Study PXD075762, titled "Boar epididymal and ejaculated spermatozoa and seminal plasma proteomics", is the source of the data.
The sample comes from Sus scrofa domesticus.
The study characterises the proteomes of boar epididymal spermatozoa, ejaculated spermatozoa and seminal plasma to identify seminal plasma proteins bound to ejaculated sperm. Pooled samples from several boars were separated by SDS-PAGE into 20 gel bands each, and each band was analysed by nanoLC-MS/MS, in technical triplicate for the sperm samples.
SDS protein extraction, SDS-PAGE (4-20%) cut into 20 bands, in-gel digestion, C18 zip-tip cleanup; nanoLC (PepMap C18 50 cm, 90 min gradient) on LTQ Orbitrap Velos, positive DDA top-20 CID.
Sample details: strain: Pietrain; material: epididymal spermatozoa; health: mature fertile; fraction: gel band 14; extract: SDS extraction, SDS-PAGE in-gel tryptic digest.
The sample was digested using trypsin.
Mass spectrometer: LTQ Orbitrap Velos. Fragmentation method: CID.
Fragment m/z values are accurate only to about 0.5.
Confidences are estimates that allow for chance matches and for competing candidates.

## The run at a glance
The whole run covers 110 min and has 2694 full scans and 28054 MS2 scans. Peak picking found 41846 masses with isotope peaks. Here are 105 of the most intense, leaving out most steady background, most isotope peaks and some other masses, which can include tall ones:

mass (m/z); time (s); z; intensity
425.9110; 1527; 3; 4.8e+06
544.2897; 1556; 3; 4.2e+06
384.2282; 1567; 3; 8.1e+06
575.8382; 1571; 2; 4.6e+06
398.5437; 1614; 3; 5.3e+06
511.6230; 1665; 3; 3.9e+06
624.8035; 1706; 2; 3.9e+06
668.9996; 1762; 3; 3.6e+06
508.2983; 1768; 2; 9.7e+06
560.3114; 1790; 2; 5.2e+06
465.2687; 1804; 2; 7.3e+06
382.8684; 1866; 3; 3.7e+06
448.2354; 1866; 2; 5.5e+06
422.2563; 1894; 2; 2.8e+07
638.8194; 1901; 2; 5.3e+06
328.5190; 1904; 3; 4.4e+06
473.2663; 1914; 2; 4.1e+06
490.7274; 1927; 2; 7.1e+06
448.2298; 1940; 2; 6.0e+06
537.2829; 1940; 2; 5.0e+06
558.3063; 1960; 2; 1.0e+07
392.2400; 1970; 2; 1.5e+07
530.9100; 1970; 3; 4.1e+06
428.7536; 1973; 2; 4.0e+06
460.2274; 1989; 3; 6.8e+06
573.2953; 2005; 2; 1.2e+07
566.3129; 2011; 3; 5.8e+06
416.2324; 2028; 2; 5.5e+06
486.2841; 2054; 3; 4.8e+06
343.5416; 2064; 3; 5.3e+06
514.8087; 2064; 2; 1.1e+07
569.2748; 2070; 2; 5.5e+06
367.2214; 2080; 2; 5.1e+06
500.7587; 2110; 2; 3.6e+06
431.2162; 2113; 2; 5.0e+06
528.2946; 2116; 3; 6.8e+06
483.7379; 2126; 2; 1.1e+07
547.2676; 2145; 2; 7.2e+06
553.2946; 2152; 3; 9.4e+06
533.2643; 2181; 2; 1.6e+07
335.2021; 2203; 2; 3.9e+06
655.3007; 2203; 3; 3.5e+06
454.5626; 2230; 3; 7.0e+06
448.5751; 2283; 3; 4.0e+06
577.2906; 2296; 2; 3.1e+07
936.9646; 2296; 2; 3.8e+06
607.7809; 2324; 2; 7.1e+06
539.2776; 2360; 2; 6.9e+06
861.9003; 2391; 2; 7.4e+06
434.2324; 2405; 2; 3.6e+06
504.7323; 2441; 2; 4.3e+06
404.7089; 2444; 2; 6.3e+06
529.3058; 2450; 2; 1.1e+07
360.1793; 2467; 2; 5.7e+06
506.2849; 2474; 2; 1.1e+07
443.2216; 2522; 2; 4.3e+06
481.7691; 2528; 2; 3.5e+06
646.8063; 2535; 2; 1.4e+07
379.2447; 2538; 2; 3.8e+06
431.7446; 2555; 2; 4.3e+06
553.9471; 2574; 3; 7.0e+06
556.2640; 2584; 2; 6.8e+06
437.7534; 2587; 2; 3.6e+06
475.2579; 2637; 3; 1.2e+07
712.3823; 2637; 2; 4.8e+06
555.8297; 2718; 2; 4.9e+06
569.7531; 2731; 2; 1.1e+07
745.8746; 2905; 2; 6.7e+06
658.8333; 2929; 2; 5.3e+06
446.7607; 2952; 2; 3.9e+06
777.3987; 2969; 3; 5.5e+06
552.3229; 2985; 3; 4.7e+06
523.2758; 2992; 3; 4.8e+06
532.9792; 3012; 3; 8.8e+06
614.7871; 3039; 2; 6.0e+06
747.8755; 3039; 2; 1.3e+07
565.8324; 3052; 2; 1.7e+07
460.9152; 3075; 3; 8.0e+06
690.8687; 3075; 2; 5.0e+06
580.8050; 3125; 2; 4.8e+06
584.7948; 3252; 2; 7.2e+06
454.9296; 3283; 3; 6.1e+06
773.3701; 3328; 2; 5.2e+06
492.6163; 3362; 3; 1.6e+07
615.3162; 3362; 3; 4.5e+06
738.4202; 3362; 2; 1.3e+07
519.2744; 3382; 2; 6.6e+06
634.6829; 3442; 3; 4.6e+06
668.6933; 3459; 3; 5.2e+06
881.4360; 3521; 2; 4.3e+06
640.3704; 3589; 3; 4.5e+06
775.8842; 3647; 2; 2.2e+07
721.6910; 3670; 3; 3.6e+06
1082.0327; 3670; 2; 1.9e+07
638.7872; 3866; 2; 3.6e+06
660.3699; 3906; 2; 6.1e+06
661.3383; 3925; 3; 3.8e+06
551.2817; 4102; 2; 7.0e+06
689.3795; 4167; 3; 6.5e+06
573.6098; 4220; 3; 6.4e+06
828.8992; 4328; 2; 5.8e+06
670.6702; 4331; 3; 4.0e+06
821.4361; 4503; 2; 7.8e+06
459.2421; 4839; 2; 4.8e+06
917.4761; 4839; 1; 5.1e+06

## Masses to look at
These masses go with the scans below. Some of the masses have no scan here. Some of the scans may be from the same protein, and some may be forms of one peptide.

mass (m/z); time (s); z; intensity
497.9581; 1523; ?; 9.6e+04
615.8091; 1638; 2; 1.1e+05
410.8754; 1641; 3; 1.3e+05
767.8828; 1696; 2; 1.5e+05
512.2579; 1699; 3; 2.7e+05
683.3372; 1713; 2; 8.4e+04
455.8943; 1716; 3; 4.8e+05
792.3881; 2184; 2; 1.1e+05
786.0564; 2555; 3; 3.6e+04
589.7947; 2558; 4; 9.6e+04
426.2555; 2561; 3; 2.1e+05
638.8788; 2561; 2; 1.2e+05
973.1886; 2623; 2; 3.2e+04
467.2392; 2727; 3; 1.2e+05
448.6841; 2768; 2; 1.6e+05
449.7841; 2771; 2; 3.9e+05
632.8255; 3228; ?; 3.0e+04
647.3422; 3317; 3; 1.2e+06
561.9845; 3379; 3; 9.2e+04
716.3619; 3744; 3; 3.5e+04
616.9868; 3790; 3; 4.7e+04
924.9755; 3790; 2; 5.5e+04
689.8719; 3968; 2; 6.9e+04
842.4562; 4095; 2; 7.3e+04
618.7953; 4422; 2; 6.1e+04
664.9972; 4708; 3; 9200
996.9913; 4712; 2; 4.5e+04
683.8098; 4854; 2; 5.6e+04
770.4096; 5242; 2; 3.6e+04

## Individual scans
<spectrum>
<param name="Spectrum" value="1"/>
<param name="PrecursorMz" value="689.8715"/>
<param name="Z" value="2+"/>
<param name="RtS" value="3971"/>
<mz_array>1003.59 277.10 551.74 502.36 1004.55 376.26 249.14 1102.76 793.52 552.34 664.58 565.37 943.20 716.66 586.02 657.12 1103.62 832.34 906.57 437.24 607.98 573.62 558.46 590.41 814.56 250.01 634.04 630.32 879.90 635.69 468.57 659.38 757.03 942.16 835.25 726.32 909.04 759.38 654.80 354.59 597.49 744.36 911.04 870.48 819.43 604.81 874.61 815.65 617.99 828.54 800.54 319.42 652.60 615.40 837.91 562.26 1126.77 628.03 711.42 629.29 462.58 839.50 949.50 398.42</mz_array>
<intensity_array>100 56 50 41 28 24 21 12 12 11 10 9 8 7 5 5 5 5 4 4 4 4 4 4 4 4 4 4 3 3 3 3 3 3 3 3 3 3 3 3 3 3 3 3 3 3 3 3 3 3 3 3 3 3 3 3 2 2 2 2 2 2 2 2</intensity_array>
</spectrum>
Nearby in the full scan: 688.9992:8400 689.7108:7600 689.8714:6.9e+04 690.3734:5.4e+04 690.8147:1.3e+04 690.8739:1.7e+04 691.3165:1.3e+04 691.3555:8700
Peaks accounted for:
437.24 → y3 +YVR
565.37 → y4 +Q
664.58 → y5 +V
793.52 → y6 +E
906.57 → y7 +L
1003.59 → y8 +P
502.36 → y8^2+
1102.76 → y9 +V
551.74 → y9^2+
277.10 → b2 +FE
376.26 → b3 +V
814.56 → b7
249.14 → a2
1004.55 → y8 isotope
1103.62 → y9 isotope
Assignment: FEVPLEVQYVR, 0.99
From: Lactadherin (MFGE8, P79385)

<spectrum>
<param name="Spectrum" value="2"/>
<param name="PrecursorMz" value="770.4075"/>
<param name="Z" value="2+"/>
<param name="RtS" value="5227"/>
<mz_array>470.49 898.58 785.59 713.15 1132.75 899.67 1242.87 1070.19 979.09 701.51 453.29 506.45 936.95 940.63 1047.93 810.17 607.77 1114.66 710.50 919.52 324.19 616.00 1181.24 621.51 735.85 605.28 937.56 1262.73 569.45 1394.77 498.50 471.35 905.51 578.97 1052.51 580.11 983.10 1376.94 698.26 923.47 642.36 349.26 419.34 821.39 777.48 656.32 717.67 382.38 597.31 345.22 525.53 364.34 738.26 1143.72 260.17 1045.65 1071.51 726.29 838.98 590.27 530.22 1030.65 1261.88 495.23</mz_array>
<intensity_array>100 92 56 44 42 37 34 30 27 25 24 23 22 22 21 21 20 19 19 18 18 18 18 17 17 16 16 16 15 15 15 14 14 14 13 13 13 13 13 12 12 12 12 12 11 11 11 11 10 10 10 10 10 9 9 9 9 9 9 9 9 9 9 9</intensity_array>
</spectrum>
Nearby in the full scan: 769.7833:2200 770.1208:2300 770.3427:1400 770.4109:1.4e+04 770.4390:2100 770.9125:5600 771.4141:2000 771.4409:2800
Peaks accounted for:
260.17 → y2 +LK
470.49 → y4 +PL
569.45 → y5 +V
656.32 → y6 +S
785.59 → y7 +E
898.58 → y8 +I
1045.65 → y9 +F
1132.75 → y10 +S
1261.88 → y11 +E
495.23 → b4
642.36 → b5 +F
453.29 → y4-NH3
1052.51 → b9-H2O
1262.73 → b11-H2O
471.35 → y4 isotope
899.67 → y8 isotope
Assignment: MFESFIESVPLLK, 0.99
From: cAMP-dependent protein kinase type II-alpha regulatory subunit (PRKAR2A, C1PIG4)

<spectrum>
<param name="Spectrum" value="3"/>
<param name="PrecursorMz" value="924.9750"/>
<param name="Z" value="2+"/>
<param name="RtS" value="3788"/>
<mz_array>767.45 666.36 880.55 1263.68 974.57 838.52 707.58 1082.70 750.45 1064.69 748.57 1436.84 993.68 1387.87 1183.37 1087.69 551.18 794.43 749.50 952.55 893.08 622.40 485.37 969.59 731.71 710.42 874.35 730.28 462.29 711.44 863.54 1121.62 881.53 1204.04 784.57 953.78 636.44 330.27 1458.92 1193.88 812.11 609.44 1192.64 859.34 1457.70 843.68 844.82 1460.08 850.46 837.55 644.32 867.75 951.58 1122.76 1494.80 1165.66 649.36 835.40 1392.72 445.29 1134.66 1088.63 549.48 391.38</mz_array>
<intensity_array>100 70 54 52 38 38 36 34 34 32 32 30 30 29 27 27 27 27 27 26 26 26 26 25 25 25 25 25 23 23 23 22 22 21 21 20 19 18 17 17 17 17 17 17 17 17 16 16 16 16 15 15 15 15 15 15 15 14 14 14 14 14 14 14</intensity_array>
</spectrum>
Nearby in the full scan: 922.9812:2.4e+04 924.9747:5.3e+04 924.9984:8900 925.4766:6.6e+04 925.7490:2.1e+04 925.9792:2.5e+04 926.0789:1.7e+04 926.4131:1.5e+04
Peaks accounted for:
462.29 → y4
609.44 → y5 +F
666.36 → y6 +G
767.45 → y7 +T
880.55 → y8 +L
993.68 → y9 +L
1121.62 → y10 +Q
1192.64 → y11 +A
1263.68 → y12 +A
1392.72 → y13 +E
969.59 → b9
1082.70 → b10 +L
1387.87 → b13 +TGF
445.29 → y4-NH3
649.36 → y6-NH3
750.45 → y7-NH3
863.54 → y8-NH3
710.42 → b7-H2O
838.52 → b8-H2O
951.58 → b9-H2O
952.55 → b9-NH3
1064.69 → b10-H2O
1165.66 → b11-H2O
881.53 → y8 isotope
1122.76 → y10 isotope
Assignment: QVQTEAAQLLTGFSNKN, 0.99
From: Regulator of microtubule dynamics protein 1 (A0A481CCK3)

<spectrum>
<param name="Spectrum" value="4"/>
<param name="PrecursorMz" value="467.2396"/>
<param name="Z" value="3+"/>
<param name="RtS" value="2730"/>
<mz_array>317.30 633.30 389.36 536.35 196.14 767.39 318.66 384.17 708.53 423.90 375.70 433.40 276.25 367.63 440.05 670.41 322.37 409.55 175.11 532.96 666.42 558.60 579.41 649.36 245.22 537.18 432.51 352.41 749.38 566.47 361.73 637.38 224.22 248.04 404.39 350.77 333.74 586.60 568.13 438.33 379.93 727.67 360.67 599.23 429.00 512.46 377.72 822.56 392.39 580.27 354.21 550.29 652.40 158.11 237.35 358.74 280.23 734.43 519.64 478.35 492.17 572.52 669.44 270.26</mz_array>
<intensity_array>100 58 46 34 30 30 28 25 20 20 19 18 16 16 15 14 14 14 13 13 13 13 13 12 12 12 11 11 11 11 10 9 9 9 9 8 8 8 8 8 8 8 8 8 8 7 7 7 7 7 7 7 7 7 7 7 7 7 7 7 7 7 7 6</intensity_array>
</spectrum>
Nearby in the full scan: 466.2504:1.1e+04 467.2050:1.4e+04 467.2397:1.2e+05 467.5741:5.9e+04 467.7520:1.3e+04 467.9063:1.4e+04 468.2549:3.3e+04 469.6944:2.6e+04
Peaks accounted for:
175.11 → y1 +R
276.25 → y2 +T
389.36 → y3 +L
536.35 → y4 +F
633.30 → y5 +P
317.30 → y5^2+
734.43 → y6 +T
367.63 → y6^2+
432.51 → y7^2+ +E
579.41 → y9^2+ +M[Oxidation]F
666.42 → b5
333.74 → b5^2+
767.39 → b6 +T
384.17 → b6^2+
158.11 → y1-NH3
749.38 → b6-H2O
Assignment: KNM[Oxidation]FETPFLTR, 0.99
From: Lactadherin (MFGE8, P79385)

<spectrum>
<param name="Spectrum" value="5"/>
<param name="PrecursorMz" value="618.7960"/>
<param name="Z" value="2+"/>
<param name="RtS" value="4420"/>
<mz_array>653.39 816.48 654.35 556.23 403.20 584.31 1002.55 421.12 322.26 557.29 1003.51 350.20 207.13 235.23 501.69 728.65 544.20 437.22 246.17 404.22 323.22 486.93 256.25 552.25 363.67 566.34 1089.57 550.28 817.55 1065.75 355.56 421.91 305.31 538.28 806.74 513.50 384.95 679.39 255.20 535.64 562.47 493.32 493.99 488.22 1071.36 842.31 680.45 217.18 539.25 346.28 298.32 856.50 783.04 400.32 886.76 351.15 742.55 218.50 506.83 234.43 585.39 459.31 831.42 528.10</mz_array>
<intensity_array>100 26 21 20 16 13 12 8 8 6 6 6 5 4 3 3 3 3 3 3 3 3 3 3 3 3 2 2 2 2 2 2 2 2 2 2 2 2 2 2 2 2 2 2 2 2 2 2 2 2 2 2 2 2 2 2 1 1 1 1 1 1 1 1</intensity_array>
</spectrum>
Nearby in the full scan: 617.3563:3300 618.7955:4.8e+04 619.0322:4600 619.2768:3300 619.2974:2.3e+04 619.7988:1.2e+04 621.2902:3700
Peaks accounted for:
246.17 → y2 +AR
556.23 → y4 +FY
653.39 → y5 +P
816.48 → y6 +Y
1002.55 → y7 +W
1089.57 → y8 +S
235.23 → b2 +FS
421.12 → b3 +W
584.31 → b4 +Y
403.20 → b3-H2O
566.34 → b4-H2O
207.13 → a2
557.29 → y4 isotope
585.39 → b4 isotope
654.35 → y5 isotope
817.55 → y6 isotope
1003.51 → y7 isotope
Assignment: FSWYPFYAR, 0.99
From: Lactadherin (MFGE8, P79385)

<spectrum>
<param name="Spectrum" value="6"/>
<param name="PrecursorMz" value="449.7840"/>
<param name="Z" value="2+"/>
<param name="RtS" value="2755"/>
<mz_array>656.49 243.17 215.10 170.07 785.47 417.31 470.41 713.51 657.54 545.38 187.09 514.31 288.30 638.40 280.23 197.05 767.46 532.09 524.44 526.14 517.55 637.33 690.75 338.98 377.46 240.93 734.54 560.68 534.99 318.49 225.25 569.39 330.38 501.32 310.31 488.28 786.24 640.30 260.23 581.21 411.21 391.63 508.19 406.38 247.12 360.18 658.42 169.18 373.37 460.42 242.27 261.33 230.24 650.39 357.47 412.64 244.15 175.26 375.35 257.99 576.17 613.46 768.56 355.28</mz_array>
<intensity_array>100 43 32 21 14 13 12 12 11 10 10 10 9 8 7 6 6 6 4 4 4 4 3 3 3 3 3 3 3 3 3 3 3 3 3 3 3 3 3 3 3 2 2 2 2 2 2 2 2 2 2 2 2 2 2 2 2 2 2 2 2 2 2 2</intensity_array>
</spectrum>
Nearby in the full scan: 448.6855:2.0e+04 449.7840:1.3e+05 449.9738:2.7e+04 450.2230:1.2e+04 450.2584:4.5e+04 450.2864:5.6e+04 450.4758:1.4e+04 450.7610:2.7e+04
Relative to scan 2, the neutral mass is about 641.25 Da lighter. Recurring here: scan 2's y2, y4, y5, y6 and y7.
Peaks accounted for:
260.23 → y2 +LK
373.37 → y3 +L
470.41 → y4 +P
569.39 → y5 +V
656.49 → y6 +S
785.47 → y7 +E
243.17 → b2 +IE
355.28 → y3-H2O
638.40 → y6-H2O
767.46 → y7-H2O
411.21 → b4-H2O
734.54 → b7-H2O
215.10 → a2
657.54 → y6 isotope
Assignment: IESVPLLK, 0.99
From: cAMP-dependent protein kinase type II-alpha regulatory subunit (PRKAR2A, C1PIG4)

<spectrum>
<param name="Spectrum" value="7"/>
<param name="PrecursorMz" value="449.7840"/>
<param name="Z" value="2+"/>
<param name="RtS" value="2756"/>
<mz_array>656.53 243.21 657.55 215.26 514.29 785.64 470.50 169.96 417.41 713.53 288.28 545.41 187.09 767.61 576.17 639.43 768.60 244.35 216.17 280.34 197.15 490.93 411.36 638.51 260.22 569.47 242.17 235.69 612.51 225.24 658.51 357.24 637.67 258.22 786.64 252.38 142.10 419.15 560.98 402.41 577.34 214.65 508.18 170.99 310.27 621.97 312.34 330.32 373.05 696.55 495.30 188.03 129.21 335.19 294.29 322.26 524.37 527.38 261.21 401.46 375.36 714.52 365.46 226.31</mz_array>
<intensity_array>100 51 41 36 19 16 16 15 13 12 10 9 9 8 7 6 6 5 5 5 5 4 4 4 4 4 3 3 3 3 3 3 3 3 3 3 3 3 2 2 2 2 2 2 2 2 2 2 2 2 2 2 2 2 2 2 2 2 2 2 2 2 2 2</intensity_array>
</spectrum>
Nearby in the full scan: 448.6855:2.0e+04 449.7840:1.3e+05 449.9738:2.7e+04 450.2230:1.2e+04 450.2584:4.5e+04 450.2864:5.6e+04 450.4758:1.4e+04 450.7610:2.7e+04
The same precursor as scan 6 and at about the same time. The peaks in common include scan 6's b2, y2, y4, y5, y6 and y7.
Peaks accounted for:
260.22 → y2 +LK
470.50 → y4 +PL
569.47 → y5 +V
656.53 → y6 +S
785.64 → y7 +E
243.21 → b2 +IE
330.32 → b3 +S
129.21 → y1-H2O
638.51 → y6-H2O
767.61 → y7-H2O
225.24 → b2-H2O
411.36 → b4-H2O
215.26 → a2
657.55 → y6 isotope
786.64 → y7 isotope
Assignment: IESVPLLK, 0.99
From: cAMP-dependent protein kinase type II-alpha regulatory subunit (PRKAR2A, C1PIG4)

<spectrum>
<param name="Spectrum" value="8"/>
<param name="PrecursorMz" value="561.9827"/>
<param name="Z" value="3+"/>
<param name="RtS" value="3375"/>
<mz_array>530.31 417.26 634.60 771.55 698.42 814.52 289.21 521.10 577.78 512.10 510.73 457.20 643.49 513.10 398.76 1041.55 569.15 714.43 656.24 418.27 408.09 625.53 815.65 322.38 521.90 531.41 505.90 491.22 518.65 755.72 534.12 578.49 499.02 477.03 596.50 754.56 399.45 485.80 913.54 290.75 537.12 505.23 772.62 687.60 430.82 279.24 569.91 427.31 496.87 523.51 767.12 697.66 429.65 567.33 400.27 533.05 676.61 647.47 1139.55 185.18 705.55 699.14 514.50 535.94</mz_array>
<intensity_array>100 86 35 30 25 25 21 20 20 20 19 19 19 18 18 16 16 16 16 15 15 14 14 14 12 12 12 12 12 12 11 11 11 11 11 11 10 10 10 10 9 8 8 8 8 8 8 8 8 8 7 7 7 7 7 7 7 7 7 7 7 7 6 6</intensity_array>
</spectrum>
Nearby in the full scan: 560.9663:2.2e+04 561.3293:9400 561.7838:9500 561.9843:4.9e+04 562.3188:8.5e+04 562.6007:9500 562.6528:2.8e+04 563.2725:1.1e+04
Peaks accounted for:
289.21 → y2 +NR
417.26 → y3 +Q
530.31 → y4 +L
643.49 → y5 +L
322.38 → y5^2+
714.43 → y6 +A
771.55 → y7 +G
814.52 → b8
408.09 → b8^2+
913.54 → b9 +V
457.20 → b9^2+
485.80 → b10^2+ +G
1041.55 → b11 +A
577.78 → b12^2+ +L
634.60 → b13^2+ +L
698.42 → b14^2+ +Q
755.72 → b15^2+ +N
398.76 → b8-H2O^2+
477.03 → b10-H2O^2+
418.27 → y3 isotope
531.41 → y4 isotope
772.62 → y7 isotope
815.65 → b8 isotope
Assignment: KEPTVTSAVGALLQNR, 0.99
From: Zinc finger C2HC-type containing 1B (ZC2HC1B, A0A8D1DCC3)

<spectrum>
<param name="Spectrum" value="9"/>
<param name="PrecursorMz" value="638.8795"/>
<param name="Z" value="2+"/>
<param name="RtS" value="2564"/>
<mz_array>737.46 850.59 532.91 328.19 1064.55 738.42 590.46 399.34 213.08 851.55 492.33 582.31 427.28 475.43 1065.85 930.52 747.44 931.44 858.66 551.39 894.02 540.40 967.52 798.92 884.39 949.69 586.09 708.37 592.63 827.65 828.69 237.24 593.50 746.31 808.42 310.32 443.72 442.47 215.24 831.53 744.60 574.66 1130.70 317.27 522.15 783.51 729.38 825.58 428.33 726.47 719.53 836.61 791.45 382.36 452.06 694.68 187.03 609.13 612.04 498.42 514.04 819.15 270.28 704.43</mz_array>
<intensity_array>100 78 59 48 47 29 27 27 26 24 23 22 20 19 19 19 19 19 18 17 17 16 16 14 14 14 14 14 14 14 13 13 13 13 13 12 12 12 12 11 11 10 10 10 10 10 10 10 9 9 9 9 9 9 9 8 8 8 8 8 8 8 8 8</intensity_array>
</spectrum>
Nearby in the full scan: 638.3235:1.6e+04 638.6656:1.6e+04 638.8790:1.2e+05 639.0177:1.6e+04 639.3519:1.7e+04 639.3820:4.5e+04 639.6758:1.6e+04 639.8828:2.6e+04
Peaks accounted for:
551.39 → y4
737.46 → y6 +GE
850.59 → y7 +I
1064.55 → y9 +DV
532.91 → y9^2+
213.08 → b2 +IV
328.19 → b3 +D
427.28 → b4 +V
540.40 → b5 +I
726.47 → b7 +GE
967.52 → b9 +KI
1130.70 → b10 +Y
708.37 → b7-H2O
836.61 → b8-H2O
399.34 → a4
310.32 → y2 or b3-H2O
475.43 → y8^2+ or b9-H2O^2+
949.69 → y8 or b9-H2O
738.42 → y6 isotope
851.55 → y7 isotope
Assignment: IVDVIGEKIYK, 0.99
From: cAMP-dependent protein kinase type II-alpha regulatory subunit (PRKAR2A, C1PIG4)

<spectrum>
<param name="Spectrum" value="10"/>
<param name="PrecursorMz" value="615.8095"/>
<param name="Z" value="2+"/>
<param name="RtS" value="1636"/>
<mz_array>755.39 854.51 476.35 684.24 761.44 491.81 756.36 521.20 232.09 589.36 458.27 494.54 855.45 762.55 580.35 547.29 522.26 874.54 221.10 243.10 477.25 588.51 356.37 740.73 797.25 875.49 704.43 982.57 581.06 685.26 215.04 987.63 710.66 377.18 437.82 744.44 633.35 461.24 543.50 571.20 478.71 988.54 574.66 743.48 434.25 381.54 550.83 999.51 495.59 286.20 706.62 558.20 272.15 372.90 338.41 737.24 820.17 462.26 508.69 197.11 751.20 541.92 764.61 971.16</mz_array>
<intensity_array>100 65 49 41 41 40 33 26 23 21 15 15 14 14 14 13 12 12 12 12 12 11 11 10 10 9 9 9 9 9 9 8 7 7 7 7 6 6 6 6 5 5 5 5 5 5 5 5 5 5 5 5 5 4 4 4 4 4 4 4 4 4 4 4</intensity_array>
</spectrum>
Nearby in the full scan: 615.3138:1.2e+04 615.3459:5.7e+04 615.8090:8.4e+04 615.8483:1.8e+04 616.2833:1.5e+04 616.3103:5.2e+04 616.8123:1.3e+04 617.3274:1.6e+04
Peaks accounted for:
232.09 → y2 +GR
434.25 → y4 +SD
521.20 → y5 +S
684.24 → y6 +Y
755.39 → y7 +A
854.51 → y8 +V
982.57 → y9 +K
491.81 → y9^2+
377.18 → b3 +TFK
476.35 → b4 +V
547.29 → b5 +A
797.25 → b7 +YS
999.51 → b9 +SD
215.04 → y2-NH3
737.24 → y7-H2O
458.27 → b4-H2O
221.10 → a2
477.25 → b4 isotope
522.26 → y5 isotope
685.26 → y6 isotope
756.36 → y7 isotope
855.45 → y8 isotope
Assignment: TFKVAYSSDGR, 0.99
From: a variant or close relative of Lactadherin (MFGE8, P79385)

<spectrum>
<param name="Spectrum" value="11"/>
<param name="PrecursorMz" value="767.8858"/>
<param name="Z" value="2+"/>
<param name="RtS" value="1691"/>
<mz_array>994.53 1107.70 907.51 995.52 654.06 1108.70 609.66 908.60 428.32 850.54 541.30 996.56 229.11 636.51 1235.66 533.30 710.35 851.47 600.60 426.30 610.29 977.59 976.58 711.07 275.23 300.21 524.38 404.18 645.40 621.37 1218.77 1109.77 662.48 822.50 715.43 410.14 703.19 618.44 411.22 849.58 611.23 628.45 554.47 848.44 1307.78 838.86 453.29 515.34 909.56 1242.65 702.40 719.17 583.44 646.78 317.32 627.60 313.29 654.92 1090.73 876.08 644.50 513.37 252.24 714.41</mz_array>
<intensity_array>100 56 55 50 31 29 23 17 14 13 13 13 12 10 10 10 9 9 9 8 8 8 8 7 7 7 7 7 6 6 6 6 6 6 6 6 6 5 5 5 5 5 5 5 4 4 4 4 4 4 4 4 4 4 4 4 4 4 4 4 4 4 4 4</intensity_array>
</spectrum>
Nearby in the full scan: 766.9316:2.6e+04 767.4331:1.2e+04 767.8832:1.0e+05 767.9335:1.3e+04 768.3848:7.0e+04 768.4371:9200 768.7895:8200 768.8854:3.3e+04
Peaks accounted for:
275.23 → y2 +KK
404.18 → y3 +E
533.30 → y4 +E
662.48 → y5 +E
850.54 → y7 +TS
907.51 → y8 +G
994.53 → y9 +S
1107.70 → y10 +L
554.47 → y10^2+
1235.66 → y11 +Q
618.44 → y11^2+
654.06 → y12^2+ +A
710.35 → y13^2+ +I
229.11 → b2 +DI
300.21 → b3 +A
428.32 → b4 +Q
541.30 → b5 +L
628.45 → b6 +S
515.34 → y4-H2O
645.40 → y5-NH3
976.58 → y9-H2O
524.38 → b5-NH3
610.29 → b6-H2O
1242.65 → b12-H2O
513.37 → a5
851.47 → y7 isotope
908.60 → y8 isotope
995.52 → y9 isotope
1108.70 → y10 isotope
Assignment: DIAQLSGTSEEEKK, 0.99
From: Regulator of microtubule dynamics protein 1 (A0A481CCK3)

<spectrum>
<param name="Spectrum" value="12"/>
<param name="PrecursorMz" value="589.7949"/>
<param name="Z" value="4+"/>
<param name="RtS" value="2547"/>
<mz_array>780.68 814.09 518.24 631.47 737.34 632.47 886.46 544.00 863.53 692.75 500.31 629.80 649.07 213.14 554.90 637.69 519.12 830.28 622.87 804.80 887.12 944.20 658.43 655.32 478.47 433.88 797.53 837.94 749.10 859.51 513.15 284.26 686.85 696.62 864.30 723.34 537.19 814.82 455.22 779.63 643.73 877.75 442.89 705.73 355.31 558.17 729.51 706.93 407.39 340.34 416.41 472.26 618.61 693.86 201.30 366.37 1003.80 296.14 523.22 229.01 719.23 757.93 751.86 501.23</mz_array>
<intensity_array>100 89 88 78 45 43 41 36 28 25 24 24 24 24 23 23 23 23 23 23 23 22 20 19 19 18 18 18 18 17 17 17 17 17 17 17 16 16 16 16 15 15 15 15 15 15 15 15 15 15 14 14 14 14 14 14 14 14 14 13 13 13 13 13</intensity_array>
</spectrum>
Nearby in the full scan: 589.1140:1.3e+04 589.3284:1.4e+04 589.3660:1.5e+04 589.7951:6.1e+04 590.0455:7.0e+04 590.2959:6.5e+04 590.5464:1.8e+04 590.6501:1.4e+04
Peaks accounted for:
355.31 → y3 +HAK
518.24 → y4 +Y
631.47 → y5 +L
637.69 → y10^2+
780.68 → y13^2+ +SAQ
837.94 → y14^2+ +D
886.46 → y15^2+ +P
944.20 → y16^2+ +D
797.53 → b7
442.89 → b8^2+ +S
814.09 → b14^2+
863.53 → b15^2+ +V
500.31 → y4-H2O
737.34 → y12^2+ or b19^3+
519.12 → y4 isotope
Assignment: IKDIDPDSAQHYQDVLYHAK, 0.99
From: IQ motif containing GTPase activating protein 2 (IQGAP2, A0A8D2A983)

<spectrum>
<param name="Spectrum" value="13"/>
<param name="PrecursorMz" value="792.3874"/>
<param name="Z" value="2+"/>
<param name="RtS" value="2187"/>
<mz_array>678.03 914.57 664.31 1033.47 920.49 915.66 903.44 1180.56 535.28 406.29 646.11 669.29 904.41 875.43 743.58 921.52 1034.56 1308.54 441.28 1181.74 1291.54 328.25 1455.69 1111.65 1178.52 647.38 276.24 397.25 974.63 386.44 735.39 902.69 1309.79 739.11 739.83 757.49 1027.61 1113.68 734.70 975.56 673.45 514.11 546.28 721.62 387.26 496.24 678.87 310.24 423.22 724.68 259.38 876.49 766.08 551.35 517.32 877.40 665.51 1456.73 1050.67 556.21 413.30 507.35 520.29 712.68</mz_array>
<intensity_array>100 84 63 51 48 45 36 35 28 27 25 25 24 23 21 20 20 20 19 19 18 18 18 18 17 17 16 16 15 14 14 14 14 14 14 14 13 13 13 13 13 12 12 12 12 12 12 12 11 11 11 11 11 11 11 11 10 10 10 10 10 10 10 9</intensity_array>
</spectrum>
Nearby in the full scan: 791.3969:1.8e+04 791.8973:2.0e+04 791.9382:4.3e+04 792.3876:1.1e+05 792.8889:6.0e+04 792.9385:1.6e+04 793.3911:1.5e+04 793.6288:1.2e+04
Peaks accounted for:
406.29 → y4
535.28 → y5 +E
664.31 → y6 +E
735.39 → y7 +A
1033.47 → y10 +IQG
1180.56 → y11 +F
1308.54 → y12 +Q
1455.69 → y13 +F
276.24 → b2 +KF
551.35 → b4 +QF
1178.52 → b10
647.38 → b5-NH3
517.32 → y10^2+ or y5-H2O
903.44 → b8-NH3 or y9-NH3
920.49 → y9 or b8
665.51 → y6 isotope
1034.56 → y10 isotope
1181.74 → y11 isotope
1456.73 → y13 isotope
Assignment: KFQFIQGAEESGDK, 0.99
From: Lactadherin (MFGE8, P79385)

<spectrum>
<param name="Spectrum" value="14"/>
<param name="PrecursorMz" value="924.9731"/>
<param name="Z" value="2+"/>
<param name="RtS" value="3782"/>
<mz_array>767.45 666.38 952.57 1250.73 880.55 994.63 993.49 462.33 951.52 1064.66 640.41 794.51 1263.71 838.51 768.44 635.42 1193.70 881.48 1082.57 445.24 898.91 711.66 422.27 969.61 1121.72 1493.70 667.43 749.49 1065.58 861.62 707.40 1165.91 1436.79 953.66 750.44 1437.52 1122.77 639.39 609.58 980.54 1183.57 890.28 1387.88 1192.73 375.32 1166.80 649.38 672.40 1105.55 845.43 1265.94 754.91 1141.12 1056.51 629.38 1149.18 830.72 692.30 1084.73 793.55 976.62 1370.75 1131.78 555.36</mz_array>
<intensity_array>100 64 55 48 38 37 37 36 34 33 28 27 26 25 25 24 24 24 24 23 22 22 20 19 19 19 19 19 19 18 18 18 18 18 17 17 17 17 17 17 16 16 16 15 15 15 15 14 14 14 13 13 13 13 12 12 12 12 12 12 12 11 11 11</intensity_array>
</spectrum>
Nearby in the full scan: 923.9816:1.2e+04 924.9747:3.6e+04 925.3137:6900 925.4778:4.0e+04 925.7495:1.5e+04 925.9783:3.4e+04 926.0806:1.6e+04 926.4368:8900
The same precursor as scan 3 and at about the same time. Shared peaks include scan 3's y4, y6, y7, y8, y9, y10, y11 and y12.
Peaks accounted for:
375.32 → y3 +NKN
462.33 → y4 +S
666.38 → y6 +GF
767.45 → y7 +T
880.55 → y8 +L
993.49 → y9 +L
1121.72 → y10 +Q
1192.73 → y11 +A
1263.71 → y12 +A
1493.70 → y14 +TE
969.61 → b9
1082.57 → b10 +L
1183.57 → b11 +T
1387.88 → b13 +GF
445.24 → y4-NH3
649.38 → y6-NH3
976.62 → y9-NH3
639.39 → b6-H2O
640.41 → b6-NH3
838.51 → b8-H2O
951.52 → b9-H2O
952.57 → b9-NH3
1064.66 → b10-H2O
1370.75 → b13-NH3
629.38 → a6
667.43 → y6 isotope
768.44 → y7 isotope
881.48 → y8 isotope
953.66 → b9-NH3 isotope
1065.58 → b10-H2O isotope
1122.77 → y10 isotope
Assignment: QVQTEAAQLLTGFSNKN, 0.99
From: Regulator of microtubule dynamics protein 1 (A0A481CCK3)

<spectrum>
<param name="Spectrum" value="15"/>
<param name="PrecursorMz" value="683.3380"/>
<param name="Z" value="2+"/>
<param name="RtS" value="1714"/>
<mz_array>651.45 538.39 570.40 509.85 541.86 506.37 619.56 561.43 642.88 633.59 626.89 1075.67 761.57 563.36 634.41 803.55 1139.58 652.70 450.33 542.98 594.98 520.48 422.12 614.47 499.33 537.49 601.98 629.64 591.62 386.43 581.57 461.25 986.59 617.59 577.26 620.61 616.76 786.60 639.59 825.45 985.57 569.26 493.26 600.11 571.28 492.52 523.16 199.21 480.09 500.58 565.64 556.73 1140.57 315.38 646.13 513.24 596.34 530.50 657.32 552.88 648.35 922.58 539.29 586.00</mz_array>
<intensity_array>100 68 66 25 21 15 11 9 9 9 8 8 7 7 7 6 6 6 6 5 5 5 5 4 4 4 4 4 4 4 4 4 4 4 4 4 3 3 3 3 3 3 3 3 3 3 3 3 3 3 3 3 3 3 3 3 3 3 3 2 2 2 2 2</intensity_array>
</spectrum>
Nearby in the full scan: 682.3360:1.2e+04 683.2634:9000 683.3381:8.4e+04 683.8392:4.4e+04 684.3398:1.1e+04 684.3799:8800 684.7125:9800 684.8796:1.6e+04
Peaks accounted for:
450.33 → y3 +M[Oxidation]KR
563.36 → y4 +I
825.45 → y6 +M[Oxidation]D
985.57 → y7 +C[Carbamidomethyl]
541.86 → y8^2+ +P
1139.58 → y9 +G
570.40 → y9^2+
626.89 → y10^2+ +L
803.55 → b7
561.43 → y9-H2O^2+
199.21 → a2
1140.57 → y9 isotope
Assignment: LLGPC[Carbamidomethyl]M[Oxidation]DIM[Oxidation]KR, 0.99
From: cAMP-dependent protein kinase type II-alpha regulatory subunit (PRKAR2A, C1PIG4)

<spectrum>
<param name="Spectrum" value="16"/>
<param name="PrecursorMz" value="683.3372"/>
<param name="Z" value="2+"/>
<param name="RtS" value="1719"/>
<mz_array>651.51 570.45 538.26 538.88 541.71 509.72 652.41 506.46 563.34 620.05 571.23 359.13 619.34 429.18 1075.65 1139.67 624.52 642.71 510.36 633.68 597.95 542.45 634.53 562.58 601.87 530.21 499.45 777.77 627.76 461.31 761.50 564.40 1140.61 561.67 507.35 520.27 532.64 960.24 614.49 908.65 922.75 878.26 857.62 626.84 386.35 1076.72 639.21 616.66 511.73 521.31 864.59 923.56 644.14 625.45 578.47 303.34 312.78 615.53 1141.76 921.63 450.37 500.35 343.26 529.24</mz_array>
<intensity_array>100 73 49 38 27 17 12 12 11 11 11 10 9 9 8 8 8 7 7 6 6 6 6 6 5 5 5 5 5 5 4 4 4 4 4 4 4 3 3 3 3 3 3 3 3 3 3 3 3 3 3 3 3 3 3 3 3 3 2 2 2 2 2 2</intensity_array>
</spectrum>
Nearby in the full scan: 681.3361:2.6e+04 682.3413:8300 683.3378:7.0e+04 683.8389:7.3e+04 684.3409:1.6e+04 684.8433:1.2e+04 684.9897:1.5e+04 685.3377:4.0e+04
The same precursor as scan 15 and at about the same time. Shared peaks include scan 15's y3, y4, y9 and y9^2+.
Peaks accounted for:
303.34 → y2 +KR
450.37 → y3 +M[Oxidation]
563.34 → y4 +I
1139.67 → y9
570.45 → y9^2+
541.71 → y8^2+ or b5
564.40 → y4 isotope
1140.61 → y9 isotope
Assignment: LLGPC[Carbamidomethyl]M[Oxidation]DIM[Oxidation]KR, 0.95
From: cAMP-dependent protein kinase type II-alpha regulatory subunit (PRKAR2A, C1PIG4)

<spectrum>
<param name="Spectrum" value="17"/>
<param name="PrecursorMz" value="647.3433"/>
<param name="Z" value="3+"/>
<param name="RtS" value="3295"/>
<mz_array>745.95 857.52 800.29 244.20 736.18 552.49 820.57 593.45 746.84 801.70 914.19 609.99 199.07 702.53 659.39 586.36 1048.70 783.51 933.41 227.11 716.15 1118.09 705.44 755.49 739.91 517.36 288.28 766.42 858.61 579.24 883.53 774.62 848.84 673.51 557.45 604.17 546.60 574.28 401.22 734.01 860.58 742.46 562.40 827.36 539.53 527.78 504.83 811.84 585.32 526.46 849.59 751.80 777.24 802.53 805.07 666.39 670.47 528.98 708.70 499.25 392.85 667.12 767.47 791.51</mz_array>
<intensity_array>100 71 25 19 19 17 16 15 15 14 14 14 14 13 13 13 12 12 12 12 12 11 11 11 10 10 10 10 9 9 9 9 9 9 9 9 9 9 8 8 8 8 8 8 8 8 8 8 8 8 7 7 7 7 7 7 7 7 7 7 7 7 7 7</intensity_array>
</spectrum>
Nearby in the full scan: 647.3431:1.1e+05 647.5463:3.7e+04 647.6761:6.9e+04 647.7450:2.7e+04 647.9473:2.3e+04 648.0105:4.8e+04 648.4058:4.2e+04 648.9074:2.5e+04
Peaks accounted for: nothing assigned
Assignment: unassigned

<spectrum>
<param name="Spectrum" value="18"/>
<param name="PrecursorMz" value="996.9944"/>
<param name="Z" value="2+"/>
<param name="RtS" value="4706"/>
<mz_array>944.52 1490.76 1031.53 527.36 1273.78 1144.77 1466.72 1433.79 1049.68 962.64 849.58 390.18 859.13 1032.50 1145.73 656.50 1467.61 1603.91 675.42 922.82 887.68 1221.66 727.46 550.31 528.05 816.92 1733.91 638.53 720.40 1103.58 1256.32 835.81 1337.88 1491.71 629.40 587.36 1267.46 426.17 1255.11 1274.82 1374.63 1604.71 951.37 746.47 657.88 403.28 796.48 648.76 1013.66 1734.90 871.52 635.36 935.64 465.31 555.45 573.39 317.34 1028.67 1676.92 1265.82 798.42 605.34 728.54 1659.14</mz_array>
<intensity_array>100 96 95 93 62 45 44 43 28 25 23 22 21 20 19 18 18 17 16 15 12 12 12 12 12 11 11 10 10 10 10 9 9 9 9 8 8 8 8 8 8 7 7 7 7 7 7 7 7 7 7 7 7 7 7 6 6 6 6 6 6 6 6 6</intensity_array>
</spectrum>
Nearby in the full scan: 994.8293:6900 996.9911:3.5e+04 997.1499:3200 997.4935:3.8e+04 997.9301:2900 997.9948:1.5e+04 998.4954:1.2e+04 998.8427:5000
Peaks accounted for:
317.34 → y3 +GLK
527.36 → y5 +PL
656.50 → y6 +E
727.46 → y7 +A
887.68 → y8 +C[Carbamidomethyl]
944.52 → y9 +G
1031.53 → y10 +S
1144.77 → y11 +L
1273.78 → y12 +E
1433.79 → y13 +C[Carbamidomethyl]
1490.76 → y14 +G
1603.91 → y15 +L
859.13 → y16^2+ +L
390.18 → b3 +FEL
720.40 → b6 +LGC[Carbamidomethyl]
849.58 → b7 +E
962.64 → b8 +L
1049.68 → b9 +S
1337.88 → b12 +GC[Carbamidomethyl]A
1466.72 → b13 +E
1676.92 → b15 +PL
1733.91 → b16 +G
638.53 → y6-H2O
1013.66 → y10-H2O
728.54 → y7 isotope
1032.50 → y10 isotope
1145.73 → y11 isotope
1274.82 → y12 isotope
1467.61 → b13 isotope
1491.71 → y14 isotope
1734.90 → b16 isotope
Assignment: FELLGC[Carbamidomethyl]ELSGC[Carbamidomethyl]AEPLGLK, 0.99
From: Lactadherin (MFGE8, P79385)

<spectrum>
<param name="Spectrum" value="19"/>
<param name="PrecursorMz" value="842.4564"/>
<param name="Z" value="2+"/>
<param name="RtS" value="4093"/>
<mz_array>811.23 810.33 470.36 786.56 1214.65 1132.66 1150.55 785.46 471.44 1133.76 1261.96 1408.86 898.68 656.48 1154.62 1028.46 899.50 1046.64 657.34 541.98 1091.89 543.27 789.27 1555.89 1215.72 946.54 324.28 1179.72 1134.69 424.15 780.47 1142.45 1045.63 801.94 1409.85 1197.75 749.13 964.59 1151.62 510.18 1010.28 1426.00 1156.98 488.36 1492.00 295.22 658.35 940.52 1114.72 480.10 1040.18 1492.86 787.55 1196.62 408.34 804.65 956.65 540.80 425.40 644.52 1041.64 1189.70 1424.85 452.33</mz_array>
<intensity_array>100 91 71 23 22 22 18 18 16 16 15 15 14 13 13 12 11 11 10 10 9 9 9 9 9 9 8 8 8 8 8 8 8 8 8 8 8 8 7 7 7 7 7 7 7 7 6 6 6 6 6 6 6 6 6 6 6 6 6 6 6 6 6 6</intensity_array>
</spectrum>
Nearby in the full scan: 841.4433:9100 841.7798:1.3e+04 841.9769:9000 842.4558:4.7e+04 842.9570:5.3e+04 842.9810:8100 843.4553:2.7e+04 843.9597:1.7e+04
Compared with scan 2, this peptide measures about 144.10 Da heavier. Recurring here: scan 2's y4, y6, y7, y8, y9, y10 and y11. Shifted by that mass: that scan's b5 to 786.56 (b6 here).
Peaks accounted for:
470.36 → y4
656.48 → y6 +SV
785.46 → y7 +E
898.68 → y8 +I
1045.63 → y9 +F
1132.66 → y10 +S
1261.96 → y11 +E
1408.86 → y12 +F
1555.89 → y13 +M[Oxidation]
786.56 → b6
899.50 → b7 +I
1028.46 → b8 +E
1214.65 → b10 +SV
1424.85 → b12 +PL
452.33 → y4-H2O
1114.72 → y10-H2O
1196.62 → b10-H2O
1197.75 → b10-NH3
471.44 → y4 isotope
787.55 → b6 isotope
1133.76 → y10 isotope
1215.72 → b10 isotope
1409.85 → y12 isotope
Assignment: KM[Oxidation]FESFIESVPLLK, 0.99
From: cAMP-dependent protein kinase type II-alpha regulatory subunit (PRKAR2A, C1PIG4)

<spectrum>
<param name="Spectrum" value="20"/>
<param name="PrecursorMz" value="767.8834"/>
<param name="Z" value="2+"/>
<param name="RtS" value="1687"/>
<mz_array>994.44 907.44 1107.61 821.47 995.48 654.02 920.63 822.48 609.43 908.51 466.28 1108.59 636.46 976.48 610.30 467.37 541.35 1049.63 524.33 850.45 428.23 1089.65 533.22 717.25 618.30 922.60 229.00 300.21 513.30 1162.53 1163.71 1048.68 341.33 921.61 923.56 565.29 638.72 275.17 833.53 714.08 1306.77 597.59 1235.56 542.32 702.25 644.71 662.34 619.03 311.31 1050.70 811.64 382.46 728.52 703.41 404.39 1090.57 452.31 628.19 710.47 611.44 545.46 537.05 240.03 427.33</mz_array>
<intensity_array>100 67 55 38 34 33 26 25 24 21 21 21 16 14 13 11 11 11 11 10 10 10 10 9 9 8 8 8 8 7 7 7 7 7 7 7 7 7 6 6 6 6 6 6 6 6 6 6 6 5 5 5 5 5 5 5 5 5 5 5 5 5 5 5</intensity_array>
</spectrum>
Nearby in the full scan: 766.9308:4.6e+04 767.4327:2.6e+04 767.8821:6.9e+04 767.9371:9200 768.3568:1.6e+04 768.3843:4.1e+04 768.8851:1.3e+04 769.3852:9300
Same precursor as scan 11 and at about the same time. Shared peaks include scan 11's y7, y8, y9, y10, y11, y11^2+, y12^2+ and y13^2+.
Peaks accounted for:
275.17 → y2 +KK
404.39 → y3 +E
533.22 → y4 +E
662.34 → y5 +E
850.45 → y7 +TS
907.44 → y8 +G
994.44 → y9 +S
1107.61 → y10 +L
1235.56 → y11 +Q
618.30 → y11^2+
1306.77 → y12 +A
654.02 → y12^2+
710.47 → y13^2+ +I
229.00 → b2 +DI
300.21 → b3 +A
428.23 → b4 +Q
541.35 → b5 +L
976.48 → y9-H2O
1089.65 → y10-H2O
609.43 → y11-H2O^2+
524.33 → b5-NH3
513.30 → a5
908.51 → y8 isotope
995.48 → y9 isotope
1108.59 → y10 isotope
Assignment: DIAQLSGTSEEEKK, 0.99
From: Regulator of microtubule dynamics protein 1 (A0A481CCK3)

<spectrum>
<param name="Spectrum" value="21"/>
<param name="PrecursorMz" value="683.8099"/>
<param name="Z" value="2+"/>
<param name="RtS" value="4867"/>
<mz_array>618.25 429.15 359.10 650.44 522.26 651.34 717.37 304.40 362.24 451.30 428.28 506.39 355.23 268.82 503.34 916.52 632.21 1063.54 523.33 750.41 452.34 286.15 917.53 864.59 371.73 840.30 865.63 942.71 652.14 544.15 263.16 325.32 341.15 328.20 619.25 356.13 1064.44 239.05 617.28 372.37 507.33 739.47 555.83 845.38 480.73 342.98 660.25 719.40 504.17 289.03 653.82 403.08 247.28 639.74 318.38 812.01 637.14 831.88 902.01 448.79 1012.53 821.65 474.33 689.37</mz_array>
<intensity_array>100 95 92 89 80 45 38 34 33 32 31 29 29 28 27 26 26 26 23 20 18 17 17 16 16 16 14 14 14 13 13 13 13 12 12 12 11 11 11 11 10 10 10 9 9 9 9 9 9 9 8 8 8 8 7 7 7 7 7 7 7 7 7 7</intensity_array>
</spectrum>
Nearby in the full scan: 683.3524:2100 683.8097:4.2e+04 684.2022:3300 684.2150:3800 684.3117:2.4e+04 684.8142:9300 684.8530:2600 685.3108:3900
Peaks accounted for:
304.40 → y2 +ER
451.30 → y3 +F
522.26 → y4 +A
650.44 → y5 +Q
864.59 → y7 +DV
506.39 → y8^2+ +M[Oxidation]
555.83 → y9^2+ +V
503.34 → b4
618.25 → b5 +D
717.37 → b6 +V
845.38 → b7 +Q
916.52 → b8 +A
1063.54 → b9 +F
328.20 → a3
689.37 → a6
504.17 → b4 isotope
523.33 → y4 isotope
619.25 → b5 isotope
651.34 → y5 isotope
917.53 → b8 isotope
1064.44 → b9 isotope
Assignment: C[Pyro-carbamidomethyl]LVM[Oxidation]DVQAFER, 0.75
From: cAMP-dependent protein kinase type II-alpha regulatory subunit (PRKAR2A, C1PIG4), if the peptide is right

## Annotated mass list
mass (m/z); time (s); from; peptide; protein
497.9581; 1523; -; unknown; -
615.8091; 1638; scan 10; TFKVAYSSDGR; a variant or close relative of MFGE8
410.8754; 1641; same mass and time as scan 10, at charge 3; TFKVAYSSDGR; a variant or close relative of MFGE8
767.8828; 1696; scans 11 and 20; DIAQLSGTSEEEKK; Regulator of microtubule dynamics protein 1 (A0A481CCK3)
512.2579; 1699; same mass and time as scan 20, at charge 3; DIAQLSGTSEEEKK; Regulator of microtubule dynamics protein 1 (A0A481CCK3)
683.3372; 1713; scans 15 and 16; LLGPC[Carbamidomethyl]M[Oxidation]DIM[Oxidation]KR; PRKAR2A
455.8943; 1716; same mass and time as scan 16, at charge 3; LLGPC[Carbamidomethyl]M[Oxidation]DIM[Oxidation]KR; PRKAR2A
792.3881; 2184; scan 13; KFQFIQGAEESGDK; MFGE8
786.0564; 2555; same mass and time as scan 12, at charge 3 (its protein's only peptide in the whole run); IKDIDPDSAQHYQDVLYHAK; IQGAP2 (rests on one peptide)
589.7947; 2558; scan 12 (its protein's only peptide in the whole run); IKDIDPDSAQHYQDVLYHAK; IQGAP2 (rests on one peptide)
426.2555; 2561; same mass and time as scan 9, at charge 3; IVDVIGEKIYK; PRKAR2A
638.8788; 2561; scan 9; IVDVIGEKIYK; PRKAR2A
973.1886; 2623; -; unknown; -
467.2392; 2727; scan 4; KNM[Oxidation]FETPFLTR; MFGE8
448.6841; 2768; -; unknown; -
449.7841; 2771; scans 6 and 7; IESVPLLK; PRKAR2A
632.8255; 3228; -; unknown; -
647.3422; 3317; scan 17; unknown; -
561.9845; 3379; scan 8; KEPTVTSAVGALLQNR; ZC2HC1B
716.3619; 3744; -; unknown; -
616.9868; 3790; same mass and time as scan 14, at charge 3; QVQTEAAQLLTGFSNKN; Regulator of microtubule dynamics protein 1 (A0A481CCK3)
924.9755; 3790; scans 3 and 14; QVQTEAAQLLTGFSNKN; Regulator of microtubule dynamics protein 1 (A0A481CCK3)
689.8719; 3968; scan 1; FEVPLEVQYVR; MFGE8
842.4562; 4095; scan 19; KM[Oxidation]FESFIESVPLLK; PRKAR2A
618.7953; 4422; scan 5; FSWYPFYAR; MFGE8
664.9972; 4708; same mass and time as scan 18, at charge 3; FELLGC[Carbamidomethyl]ELSGC[Carbamidomethyl]AEPLGLK; MFGE8
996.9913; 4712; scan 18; FELLGC[Carbamidomethyl]ELSGC[Carbamidomethyl]AEPLGLK; MFGE8
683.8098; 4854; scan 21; C[Pyro-carbamidomethyl]LVM[Oxidation]DVQAFER (uncertain); PRKAR2A, if the peptide is right
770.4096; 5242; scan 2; MFESFIESVPLLK; PRKAR2A

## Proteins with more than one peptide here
- Scans 1, 4, 5, 10, 13 and 18: 6 peptides of Lactadherin (MFGE8, P79385) or of its close relatives.
- Scans 2, 6, 7, 9, 15, 16 and 19: 5 peptides of cAMP-dependent protein kinase type II-alpha regulatory subunit (PRKAR2A, C1PIG4). These scans cover residues 247-260, 270-280 and 367-377 of its 401 residues. Scan 21 may belong here too.
- Scans 3, 11, 14 and 20: 2 peptides of Regulator of microtubule dynamics protein 1 (A0A481CCK3). These scans cover residues 130-143 and 301-317 of its 317 residues.